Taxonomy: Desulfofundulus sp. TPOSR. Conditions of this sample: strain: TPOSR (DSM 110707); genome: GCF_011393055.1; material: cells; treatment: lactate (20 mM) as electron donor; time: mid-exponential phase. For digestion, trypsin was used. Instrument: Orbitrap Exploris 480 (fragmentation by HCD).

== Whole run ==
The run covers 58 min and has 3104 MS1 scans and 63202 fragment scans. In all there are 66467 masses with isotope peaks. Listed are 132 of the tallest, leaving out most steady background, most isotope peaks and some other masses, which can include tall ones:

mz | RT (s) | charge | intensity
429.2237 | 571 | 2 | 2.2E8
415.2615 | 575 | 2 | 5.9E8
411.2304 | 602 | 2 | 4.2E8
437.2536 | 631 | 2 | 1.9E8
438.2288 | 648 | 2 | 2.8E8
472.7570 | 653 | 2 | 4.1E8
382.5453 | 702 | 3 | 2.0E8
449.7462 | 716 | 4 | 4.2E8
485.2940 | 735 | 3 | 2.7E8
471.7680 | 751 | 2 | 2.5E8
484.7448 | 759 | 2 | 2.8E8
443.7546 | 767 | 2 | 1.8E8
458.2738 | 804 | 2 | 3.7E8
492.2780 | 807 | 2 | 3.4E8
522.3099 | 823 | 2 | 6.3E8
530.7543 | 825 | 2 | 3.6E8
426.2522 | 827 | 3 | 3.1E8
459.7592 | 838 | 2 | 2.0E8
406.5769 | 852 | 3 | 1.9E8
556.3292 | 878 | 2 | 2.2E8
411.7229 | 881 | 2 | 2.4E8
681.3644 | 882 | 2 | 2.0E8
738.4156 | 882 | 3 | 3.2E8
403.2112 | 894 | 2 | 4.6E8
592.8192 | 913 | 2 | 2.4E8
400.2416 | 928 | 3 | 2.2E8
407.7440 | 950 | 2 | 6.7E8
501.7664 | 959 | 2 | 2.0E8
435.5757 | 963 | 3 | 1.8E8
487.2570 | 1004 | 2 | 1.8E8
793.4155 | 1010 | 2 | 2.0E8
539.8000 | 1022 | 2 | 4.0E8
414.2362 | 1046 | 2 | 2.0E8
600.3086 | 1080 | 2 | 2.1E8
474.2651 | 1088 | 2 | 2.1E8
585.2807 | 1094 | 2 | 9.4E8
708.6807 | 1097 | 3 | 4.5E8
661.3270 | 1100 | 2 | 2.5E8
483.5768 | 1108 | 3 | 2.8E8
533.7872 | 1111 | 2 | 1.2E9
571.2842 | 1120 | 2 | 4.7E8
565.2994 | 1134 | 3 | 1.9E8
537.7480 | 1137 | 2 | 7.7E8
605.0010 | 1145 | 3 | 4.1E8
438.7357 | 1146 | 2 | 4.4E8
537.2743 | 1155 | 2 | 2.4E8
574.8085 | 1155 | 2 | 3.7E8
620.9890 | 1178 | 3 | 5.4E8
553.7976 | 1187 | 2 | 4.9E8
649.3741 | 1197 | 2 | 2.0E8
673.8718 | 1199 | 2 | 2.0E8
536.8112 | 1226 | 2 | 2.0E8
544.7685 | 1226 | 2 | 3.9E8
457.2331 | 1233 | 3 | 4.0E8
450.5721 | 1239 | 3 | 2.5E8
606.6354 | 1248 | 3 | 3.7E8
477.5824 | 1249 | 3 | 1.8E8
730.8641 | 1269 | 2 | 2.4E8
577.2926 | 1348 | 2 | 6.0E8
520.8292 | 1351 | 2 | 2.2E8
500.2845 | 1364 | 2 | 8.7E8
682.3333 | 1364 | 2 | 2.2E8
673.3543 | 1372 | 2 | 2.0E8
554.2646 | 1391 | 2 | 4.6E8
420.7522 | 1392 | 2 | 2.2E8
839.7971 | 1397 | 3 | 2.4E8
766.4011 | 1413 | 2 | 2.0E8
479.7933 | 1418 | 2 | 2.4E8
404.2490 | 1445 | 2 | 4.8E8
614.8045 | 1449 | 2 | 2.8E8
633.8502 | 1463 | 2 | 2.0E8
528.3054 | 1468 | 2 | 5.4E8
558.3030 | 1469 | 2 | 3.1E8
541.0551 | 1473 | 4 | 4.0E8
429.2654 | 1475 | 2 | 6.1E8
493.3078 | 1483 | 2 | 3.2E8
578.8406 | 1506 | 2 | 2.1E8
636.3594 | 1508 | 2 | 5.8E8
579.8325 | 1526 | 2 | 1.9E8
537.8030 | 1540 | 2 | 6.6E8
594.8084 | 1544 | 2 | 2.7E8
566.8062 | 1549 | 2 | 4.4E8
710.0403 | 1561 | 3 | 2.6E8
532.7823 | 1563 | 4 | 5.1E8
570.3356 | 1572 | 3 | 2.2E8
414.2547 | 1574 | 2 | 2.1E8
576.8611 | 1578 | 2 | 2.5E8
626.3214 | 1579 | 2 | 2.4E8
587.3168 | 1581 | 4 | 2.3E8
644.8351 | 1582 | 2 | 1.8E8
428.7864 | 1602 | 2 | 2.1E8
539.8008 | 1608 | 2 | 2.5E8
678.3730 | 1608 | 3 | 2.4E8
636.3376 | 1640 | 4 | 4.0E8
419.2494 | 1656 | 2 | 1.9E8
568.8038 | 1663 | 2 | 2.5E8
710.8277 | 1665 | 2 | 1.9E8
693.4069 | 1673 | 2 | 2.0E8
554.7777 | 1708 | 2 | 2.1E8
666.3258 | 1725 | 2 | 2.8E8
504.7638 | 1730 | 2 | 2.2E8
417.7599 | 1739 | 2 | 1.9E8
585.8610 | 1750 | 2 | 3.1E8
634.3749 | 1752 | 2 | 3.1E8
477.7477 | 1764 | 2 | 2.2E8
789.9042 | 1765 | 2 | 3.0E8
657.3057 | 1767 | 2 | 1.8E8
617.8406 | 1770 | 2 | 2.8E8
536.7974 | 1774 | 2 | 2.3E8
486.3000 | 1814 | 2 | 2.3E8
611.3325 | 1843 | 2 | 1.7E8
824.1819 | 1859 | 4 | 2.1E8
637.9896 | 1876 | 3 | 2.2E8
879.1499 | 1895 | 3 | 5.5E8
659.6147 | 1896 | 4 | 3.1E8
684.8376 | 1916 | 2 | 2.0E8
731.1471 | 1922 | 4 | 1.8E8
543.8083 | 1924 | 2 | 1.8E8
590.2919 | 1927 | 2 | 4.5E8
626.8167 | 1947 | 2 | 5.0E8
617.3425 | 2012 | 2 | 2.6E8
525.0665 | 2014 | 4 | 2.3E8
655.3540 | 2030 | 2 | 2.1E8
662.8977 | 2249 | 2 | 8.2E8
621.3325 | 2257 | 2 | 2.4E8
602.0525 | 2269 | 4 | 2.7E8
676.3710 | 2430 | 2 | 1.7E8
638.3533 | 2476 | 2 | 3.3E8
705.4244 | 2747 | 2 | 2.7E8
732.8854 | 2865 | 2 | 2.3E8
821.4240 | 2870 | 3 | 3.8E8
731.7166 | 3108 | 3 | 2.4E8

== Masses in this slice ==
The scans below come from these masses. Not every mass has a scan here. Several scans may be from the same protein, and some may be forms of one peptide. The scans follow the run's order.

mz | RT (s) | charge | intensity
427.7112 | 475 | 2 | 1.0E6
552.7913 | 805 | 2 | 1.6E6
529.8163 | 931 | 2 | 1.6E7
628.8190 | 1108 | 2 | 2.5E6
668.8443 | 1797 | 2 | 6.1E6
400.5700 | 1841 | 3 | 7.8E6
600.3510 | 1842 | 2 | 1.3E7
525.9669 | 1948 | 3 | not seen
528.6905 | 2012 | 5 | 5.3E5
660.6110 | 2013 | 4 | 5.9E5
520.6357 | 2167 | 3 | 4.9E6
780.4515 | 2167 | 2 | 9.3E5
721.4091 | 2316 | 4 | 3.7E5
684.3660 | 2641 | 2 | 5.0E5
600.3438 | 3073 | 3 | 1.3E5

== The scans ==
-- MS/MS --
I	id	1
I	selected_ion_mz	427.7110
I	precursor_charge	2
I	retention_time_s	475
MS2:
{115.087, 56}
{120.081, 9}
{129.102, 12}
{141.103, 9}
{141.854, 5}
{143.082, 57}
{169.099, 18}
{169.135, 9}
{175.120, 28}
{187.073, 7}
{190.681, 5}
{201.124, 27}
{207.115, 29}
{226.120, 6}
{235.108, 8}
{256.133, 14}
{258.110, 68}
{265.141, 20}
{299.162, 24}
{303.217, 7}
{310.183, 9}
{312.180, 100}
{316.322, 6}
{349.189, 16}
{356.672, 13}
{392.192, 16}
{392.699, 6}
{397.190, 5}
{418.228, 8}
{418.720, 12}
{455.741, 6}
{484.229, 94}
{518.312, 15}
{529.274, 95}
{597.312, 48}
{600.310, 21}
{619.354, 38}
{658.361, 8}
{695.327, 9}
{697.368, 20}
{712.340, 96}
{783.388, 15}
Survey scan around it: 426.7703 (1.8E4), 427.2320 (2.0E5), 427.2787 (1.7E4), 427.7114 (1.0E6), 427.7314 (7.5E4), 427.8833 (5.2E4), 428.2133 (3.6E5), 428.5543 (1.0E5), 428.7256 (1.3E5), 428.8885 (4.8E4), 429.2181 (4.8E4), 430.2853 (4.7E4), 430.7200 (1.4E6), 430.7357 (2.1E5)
Suggested sequence: AADLGDHR - 99%
Ions assigned:
175.120  y1
312.180  y2
484.229  y4
597.312  y5
299.162  y5++
712.340  y6
356.672  y6++
783.388  y7
392.192  y7++
143.082  b2
258.110  b3
115.087  a2
187.073  int. AD

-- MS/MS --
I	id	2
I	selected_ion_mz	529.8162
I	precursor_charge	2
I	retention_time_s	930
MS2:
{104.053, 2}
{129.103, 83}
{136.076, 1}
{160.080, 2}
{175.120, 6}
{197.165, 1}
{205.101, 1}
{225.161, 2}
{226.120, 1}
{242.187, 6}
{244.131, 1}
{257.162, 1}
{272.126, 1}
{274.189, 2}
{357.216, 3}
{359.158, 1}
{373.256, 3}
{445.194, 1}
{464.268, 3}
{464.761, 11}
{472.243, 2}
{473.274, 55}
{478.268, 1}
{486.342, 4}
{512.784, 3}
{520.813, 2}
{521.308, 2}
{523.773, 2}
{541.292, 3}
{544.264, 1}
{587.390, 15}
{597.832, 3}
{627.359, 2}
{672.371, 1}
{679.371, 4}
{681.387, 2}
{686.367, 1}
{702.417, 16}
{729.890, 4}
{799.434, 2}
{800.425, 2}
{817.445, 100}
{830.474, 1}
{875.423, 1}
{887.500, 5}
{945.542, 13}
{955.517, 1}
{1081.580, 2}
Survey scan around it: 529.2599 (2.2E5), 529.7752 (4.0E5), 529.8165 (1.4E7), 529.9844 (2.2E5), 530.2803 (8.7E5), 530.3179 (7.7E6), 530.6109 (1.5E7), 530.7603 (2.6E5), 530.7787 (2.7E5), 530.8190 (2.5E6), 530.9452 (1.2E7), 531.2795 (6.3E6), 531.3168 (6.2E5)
Suggested sequence: IKDDTLVVR - 99%
Ions assigned:
175.120  y1
274.189  y2
373.256  y3
486.342  y4
587.390  y5
702.417  y6
817.445  y7
945.542  y8
473.274  y8++
242.187  b2
357.216  b3
472.243  b4
257.162  y2-NH3
799.434  y7-H2O
800.425  y7-NH3
464.268  y8-H2O++
464.761  y8-NH3++
225.161  b2-NH3
520.813  parent-H2O++
521.308  parent-NH3++
244.131  int. KD
359.158  int. KDD
445.194  int. DDTL

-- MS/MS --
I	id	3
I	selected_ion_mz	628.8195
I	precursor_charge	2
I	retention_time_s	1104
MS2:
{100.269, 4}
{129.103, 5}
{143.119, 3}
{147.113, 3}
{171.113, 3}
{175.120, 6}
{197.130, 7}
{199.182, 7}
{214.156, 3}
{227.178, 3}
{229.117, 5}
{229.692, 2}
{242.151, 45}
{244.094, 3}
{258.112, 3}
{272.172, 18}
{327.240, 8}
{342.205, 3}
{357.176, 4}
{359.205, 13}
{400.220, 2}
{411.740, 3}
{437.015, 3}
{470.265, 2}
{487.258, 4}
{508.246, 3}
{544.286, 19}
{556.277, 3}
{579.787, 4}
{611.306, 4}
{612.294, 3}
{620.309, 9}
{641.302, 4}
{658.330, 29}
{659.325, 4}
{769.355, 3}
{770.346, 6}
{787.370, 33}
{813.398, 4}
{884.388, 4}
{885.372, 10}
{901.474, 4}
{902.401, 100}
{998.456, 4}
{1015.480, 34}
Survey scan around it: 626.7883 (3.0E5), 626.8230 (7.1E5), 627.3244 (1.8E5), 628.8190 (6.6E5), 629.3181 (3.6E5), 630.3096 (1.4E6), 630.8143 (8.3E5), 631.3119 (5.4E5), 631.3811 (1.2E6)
Suggested sequence: AGLLDENGQSPR - 99%
Ions assigned:
175.120  y1
272.172  y2
359.205  y3
544.286  y5
658.330  y6
787.370  y7
902.401  y8
1015.480  y9
508.246  y9++
242.151  b3
470.265  b5
641.302  y6-NH3
769.355  y7-H2O
770.346  y7-NH3
884.388  y8-H2O
885.372  y8-NH3
998.456  y9-NH3
556.277  y10-NH3++
214.156  a3
620.309  parent-NH3++
143.119  int. GL-CO
171.113  int. GL
199.182  int. LL-CO
227.178  int. LL
229.117  int. LD
244.094  int. EN
342.205  int. LLD

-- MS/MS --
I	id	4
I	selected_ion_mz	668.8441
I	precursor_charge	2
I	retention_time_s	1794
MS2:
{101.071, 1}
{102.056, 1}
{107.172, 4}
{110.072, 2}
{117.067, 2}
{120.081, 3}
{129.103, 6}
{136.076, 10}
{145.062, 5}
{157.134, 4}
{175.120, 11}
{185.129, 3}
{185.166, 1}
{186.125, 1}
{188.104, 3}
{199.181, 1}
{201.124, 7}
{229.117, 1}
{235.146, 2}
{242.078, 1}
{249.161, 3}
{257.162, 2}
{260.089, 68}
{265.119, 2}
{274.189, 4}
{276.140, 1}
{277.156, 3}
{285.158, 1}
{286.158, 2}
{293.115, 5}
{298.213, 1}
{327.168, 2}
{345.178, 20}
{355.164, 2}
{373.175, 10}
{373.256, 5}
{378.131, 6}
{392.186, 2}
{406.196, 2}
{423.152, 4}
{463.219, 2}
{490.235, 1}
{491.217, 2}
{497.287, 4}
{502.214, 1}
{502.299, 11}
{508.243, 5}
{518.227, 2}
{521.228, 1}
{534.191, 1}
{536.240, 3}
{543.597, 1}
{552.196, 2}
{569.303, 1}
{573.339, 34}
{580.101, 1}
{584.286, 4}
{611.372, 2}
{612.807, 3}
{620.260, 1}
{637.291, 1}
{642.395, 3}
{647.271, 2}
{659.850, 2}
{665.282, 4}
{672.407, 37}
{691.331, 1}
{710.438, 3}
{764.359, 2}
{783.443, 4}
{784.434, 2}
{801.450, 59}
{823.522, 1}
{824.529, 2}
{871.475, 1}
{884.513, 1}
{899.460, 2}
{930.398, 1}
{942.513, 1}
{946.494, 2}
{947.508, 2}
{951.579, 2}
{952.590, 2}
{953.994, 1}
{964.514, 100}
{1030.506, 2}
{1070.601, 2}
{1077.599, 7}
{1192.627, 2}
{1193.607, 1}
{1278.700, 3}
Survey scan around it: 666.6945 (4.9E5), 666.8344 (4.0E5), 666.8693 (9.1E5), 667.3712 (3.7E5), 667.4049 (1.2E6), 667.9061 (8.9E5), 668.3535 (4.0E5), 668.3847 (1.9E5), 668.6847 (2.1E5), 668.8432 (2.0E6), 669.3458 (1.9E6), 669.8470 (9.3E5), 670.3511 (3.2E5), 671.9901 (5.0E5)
Suggested sequence: SGDIYEVAEVVR - 99%
Ions assigned:
175.120  y1
274.189  y2
373.256  y3
502.299  y4
573.339  y5
672.407  y6
801.450  y7
964.514  y8
1077.599  y9
1192.627  y10
145.062  b2
260.089  b3
373.175  b4
536.240  b5
665.282  b6
257.162  y2-NH3
783.443  y7-H2O
242.078  b3-H2O
355.164  b4-H2O
518.227  b5-H2O
647.271  b6-H2O
117.067  a2
345.178  a4
508.243  a5
201.124  int. DI-CO
229.117  int. DI
249.161  int. IY-CO
265.119  int. YE-CO
277.156  int. IY
293.115  int. YE
392.186  int. DIY
406.196  int. IYE
463.219  int. YEVA
521.228  int. DIYE
102.056  immonium E
136.076  immonium Y

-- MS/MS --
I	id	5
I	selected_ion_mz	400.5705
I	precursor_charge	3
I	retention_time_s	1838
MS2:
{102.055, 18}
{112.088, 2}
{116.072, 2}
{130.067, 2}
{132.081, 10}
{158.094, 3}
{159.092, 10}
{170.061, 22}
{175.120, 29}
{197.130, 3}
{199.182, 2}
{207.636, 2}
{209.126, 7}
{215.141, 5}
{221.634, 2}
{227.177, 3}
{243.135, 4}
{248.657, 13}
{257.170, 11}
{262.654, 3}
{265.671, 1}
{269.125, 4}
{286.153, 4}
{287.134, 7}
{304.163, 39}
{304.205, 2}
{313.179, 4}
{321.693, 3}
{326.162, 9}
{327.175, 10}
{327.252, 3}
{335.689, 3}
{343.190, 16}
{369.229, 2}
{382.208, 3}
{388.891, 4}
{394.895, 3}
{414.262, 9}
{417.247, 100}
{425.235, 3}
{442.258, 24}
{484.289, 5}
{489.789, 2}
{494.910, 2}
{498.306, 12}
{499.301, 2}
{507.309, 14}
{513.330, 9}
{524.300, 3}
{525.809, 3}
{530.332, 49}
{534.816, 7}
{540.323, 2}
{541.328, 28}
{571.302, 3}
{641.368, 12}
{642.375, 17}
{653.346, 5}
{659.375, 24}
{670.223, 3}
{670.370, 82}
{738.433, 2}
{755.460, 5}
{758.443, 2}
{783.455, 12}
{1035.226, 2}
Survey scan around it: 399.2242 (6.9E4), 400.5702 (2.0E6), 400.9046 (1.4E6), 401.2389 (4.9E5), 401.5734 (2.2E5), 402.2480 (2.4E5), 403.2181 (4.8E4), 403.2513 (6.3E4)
Suggested sequence: WRVVEILER - 99%
Ions assigned:
175.120  y1
304.163  y2
417.247  y3
209.126  y3++
530.332  y4
265.671  y4++
659.375  y5
758.443  y6
507.309  y8++
343.190  b2
442.258  b3
221.634  b3++
541.328  b4
670.370  b5
335.689  b5++
783.455  b6
158.094  y1-NH3
286.153  y2-H2O
287.134  y2-NH3
641.368  y5-H2O
498.306  y8-H2O++
326.162  b2-NH3
425.235  b3-NH3
524.300  b4-NH3
262.654  b4-NH3++
653.346  b5-NH3
327.175  b5-NH3++
414.262  a3
513.330  a4
642.375  a5
755.460  a6
394.895  parent-NH3+++
199.182  int. IL-CO
215.141  int. EI-CO
227.177  int. IL
243.135  int. EI
484.289  int. RVVE
102.055  immonium E
112.088  immonium R-NH3
159.092  immonium W

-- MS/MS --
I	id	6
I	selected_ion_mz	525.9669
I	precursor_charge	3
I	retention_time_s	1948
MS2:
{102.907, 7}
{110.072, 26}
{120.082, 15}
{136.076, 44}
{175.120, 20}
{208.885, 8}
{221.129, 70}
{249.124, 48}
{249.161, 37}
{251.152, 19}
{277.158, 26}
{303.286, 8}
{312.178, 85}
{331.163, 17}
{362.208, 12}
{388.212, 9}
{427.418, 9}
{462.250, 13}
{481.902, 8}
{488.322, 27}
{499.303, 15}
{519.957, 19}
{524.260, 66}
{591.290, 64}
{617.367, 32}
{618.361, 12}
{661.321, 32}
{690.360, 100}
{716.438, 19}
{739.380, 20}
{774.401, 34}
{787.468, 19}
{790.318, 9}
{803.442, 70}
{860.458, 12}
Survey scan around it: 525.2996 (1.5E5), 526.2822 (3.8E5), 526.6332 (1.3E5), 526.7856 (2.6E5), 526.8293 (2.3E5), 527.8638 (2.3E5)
Suggested sequence: M[+15.9949]DKTVVVAVETLVR - 99%
Ions assigned:
175.120  y1
488.322  y4
617.367  y5
716.438  y6
787.468  y7
591.290  b5
690.360  b6
860.458  b8
519.957  parent-H2O+++

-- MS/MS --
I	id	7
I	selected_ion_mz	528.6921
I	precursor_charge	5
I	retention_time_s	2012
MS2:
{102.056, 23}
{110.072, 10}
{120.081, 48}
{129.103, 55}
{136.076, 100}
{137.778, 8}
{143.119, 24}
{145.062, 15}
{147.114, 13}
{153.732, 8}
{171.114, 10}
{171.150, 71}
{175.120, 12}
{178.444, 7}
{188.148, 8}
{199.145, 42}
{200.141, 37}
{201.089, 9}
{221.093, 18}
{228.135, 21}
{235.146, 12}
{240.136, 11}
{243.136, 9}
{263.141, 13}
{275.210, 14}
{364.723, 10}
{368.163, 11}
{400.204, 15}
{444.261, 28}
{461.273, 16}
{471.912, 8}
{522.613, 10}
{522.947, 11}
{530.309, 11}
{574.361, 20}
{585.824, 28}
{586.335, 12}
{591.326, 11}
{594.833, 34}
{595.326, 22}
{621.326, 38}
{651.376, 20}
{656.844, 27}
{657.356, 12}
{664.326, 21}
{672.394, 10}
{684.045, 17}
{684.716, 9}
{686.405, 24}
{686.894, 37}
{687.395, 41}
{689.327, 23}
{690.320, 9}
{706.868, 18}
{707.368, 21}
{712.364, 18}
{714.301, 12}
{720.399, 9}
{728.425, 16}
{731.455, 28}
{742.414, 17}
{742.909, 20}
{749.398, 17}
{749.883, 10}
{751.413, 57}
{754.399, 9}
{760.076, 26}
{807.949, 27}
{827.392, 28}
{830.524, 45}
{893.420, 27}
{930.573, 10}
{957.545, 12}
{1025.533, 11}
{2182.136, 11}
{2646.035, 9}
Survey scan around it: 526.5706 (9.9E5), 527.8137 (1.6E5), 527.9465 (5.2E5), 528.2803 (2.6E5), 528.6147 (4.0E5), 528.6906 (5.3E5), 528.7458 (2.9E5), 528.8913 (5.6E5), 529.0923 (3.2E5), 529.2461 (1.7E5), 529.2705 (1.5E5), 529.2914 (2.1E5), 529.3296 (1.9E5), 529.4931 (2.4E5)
Suggested sequence: VVYPMHGAGIIEAIEEKEVLGEKK - 99%
Ions assigned:
147.114  y1
275.210  y2
461.273  y4
574.361  y5
930.573  y8
530.309  y9++
594.833  y10++
651.376  y11++
686.894  y12++
751.413  y13++
807.949  y14++
684.045  y19+++
760.076  y21+++
199.145  b2
1025.533  b10
129.103  y1-H2O
585.824  y10-H2O++
742.414  y13-H2O++
742.909  y13-NH3++
171.150  a2
102.056  immonium E
110.072  immonium H
136.076  immonium Y
687.395  y12++ iso1

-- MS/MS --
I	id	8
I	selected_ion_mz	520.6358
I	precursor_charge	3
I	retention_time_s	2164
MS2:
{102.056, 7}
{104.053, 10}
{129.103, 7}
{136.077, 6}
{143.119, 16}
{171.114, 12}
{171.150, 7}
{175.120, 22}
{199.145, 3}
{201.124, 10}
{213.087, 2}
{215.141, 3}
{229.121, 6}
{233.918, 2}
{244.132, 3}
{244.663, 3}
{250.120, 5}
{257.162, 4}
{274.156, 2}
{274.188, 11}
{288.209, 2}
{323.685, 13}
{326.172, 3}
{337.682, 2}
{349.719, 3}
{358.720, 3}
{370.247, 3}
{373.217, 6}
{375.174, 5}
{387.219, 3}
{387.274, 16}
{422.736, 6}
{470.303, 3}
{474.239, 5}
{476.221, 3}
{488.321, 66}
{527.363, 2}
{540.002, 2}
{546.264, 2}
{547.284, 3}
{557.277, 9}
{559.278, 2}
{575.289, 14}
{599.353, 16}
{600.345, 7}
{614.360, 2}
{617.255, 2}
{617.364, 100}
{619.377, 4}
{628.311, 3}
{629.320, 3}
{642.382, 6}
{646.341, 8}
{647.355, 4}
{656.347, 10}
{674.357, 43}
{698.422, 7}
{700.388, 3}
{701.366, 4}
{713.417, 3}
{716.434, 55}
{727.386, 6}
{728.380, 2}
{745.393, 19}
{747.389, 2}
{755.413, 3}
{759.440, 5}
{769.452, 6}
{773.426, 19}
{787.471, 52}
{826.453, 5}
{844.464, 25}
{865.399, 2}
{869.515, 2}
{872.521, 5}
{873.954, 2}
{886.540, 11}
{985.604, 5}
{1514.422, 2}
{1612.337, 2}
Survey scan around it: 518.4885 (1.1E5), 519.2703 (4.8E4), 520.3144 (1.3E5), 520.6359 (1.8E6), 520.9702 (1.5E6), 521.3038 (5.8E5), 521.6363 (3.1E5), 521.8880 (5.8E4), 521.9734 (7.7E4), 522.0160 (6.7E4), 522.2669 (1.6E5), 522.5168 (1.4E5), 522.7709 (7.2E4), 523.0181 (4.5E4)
Relative to scan 6, the neutral mass is about 15.99 Da lighter. Shared peaks include that scan's y1, y4, y5, y6 and y7. Moved by the same mass: scan 6's b5 to 575.289, b6 to 674.357, b8 to 844.464.
Suggested sequence: MDKTVVVAVETLVR - 99%
Ions assigned:
175.120  y1
274.188  y2
387.274  y3
488.321  y4
244.663  y4++
617.364  y5
716.434  y6
358.720  y6++
787.471  y7
886.540  y8
985.604  y9
375.174  b3
476.221  b4
575.289  b5
674.357  b6
337.682  b6++
773.426  b7
387.219  b7++
844.464  b8
422.736  b8++
257.162  y2-NH3
370.247  y3-NH3
599.353  y5-H2O
698.422  y6-H2O
349.719  y6-H2O++
869.515  y8-NH3
557.277  b5-H2O
656.347  b6-H2O
755.413  b7-H2O
826.453  b8-H2O
143.119  int. VA-CO
171.114  int. VA
171.150  int. VV-CO
199.145  int. VV
201.124  int. TV
215.141  int. TL
229.121  int. VE
244.132  int. DK
102.056  immonium E
104.053  immonium M

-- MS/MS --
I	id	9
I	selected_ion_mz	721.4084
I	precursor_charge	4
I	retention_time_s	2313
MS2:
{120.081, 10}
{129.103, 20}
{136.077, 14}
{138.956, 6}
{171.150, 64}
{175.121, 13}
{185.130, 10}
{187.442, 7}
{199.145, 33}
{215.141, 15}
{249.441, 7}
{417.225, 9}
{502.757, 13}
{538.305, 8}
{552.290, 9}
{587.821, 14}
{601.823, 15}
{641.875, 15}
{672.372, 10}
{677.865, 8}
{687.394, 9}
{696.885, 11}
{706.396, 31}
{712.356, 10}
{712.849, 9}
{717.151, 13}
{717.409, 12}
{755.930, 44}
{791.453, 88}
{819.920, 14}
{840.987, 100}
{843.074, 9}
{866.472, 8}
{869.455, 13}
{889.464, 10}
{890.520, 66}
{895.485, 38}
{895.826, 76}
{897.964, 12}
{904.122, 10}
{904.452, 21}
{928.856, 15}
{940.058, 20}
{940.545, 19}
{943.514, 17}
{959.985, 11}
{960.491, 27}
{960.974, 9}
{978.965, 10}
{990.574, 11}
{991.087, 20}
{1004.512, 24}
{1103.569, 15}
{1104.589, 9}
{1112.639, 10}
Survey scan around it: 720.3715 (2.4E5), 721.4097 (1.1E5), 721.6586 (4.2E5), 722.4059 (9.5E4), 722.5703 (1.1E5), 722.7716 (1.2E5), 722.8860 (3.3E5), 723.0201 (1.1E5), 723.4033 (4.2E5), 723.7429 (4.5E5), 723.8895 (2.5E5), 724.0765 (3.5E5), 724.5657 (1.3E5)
Suggested sequence: VVSDKMDKTVVVAVETLVRHPLYQR - 90%
Ions assigned:
175.121  y1
641.875  y10++
706.396  y11++
755.930  y12++
791.453  y13++
840.987  y14++
890.520  y15++
940.058  y16++
990.574  y17++
866.472  y22+++
895.485  y23+++
199.145  b2
1004.512  b9
502.757  b9++
1103.569  b10
552.290  b10++
601.823  b11++
677.865  b13-H2O++
171.150  a2
717.151  parent-NH3++++
215.141  int. TL
136.077  immonium Y
895.826  y23+++ iso1

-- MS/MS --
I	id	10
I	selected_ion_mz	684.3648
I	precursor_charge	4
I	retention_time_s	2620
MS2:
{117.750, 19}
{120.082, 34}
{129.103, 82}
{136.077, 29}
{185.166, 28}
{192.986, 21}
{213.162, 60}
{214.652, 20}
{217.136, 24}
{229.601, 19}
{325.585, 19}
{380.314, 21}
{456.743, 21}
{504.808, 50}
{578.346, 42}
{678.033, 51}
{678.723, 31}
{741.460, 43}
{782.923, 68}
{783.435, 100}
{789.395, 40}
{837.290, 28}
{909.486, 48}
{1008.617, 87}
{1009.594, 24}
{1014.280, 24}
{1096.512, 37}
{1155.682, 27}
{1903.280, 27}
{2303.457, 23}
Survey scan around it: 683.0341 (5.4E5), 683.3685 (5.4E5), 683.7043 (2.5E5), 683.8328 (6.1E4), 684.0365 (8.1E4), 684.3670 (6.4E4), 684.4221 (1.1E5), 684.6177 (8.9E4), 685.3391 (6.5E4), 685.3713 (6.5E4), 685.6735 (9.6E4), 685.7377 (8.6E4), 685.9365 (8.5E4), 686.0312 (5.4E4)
Suggested sequence: no reliable match

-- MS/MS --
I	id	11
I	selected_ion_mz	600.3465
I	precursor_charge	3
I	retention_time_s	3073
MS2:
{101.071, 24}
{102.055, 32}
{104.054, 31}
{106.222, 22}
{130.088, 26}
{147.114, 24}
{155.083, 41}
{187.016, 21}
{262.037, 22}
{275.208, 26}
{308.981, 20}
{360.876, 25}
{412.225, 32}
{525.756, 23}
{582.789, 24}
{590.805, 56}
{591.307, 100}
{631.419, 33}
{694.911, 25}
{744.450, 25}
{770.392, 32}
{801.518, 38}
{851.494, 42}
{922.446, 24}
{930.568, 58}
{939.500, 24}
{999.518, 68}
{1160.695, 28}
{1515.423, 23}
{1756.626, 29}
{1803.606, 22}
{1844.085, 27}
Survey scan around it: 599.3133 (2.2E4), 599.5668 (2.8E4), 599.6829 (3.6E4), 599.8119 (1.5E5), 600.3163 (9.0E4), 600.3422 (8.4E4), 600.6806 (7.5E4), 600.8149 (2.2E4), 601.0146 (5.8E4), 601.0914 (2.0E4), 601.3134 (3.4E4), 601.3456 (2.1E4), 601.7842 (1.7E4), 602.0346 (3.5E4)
Suggested sequence: no confident match

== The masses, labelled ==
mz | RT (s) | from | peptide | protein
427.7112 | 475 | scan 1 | AADLGDHR | Tetratricopeptide repeat protein (A0A6N7IN12)
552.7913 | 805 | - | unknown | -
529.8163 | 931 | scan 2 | IKDDTLVVR | Preprotein translocase subunit YajC (A0A1M6H7J4)
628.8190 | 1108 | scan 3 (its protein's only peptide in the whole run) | AGLLDENGQSPR | Putative MFS transporter, AGZA family, xanthine/uracil permease (A0A1M6IW57) (rests on one peptide)
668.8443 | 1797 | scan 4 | SGDIYEVAEVVR | Transcriptional regulator, CarD family (A0A1M6G2L5)
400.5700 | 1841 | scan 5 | WRVVEILER | rpsQ
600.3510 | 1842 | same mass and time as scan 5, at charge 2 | WRVVEILER | rpsQ
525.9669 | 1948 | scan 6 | M[+15.9949]DKTVVVAVETLVR | rpsQ
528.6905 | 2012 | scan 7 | VVYPMHGAGIIEAIEEKEVLGEKK | Transcriptional regulator, CarD family (A0A1M6G2L5)
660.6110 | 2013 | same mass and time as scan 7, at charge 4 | VVYPMHGAGIIEAIEEKEVLGEKK | Transcriptional regulator, CarD family (A0A1M6G2L5)
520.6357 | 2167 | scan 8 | MDKTVVVAVETLVR | rpsQ
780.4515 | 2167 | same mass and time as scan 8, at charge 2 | MDKTVVVAVETLVR | rpsQ
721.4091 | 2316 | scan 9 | VVSDKMDKTVVVAVETLVRHPLYQR | rpsQ
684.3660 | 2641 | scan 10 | unknown | -
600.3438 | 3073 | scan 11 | unknown | -

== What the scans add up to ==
- Scans 4 and 7: 2 peptides of Transcriptional regulator, CarD family (SAMN02745219_01603, A0A1M6G2L5, Desulfofundulus thermosubterraneus). These scans cover residues 8-31 and 97-108 of its 158 residues.
- Scans 5, 6, 8 and 9: 3 peptides of Small ribosomal subunit protein uS17 (rpsQ, A0A1M6G8N6, Desulfofundulus thermosubterraneus). These scans cover residues 14-38 and 75-83 of its 87 residues.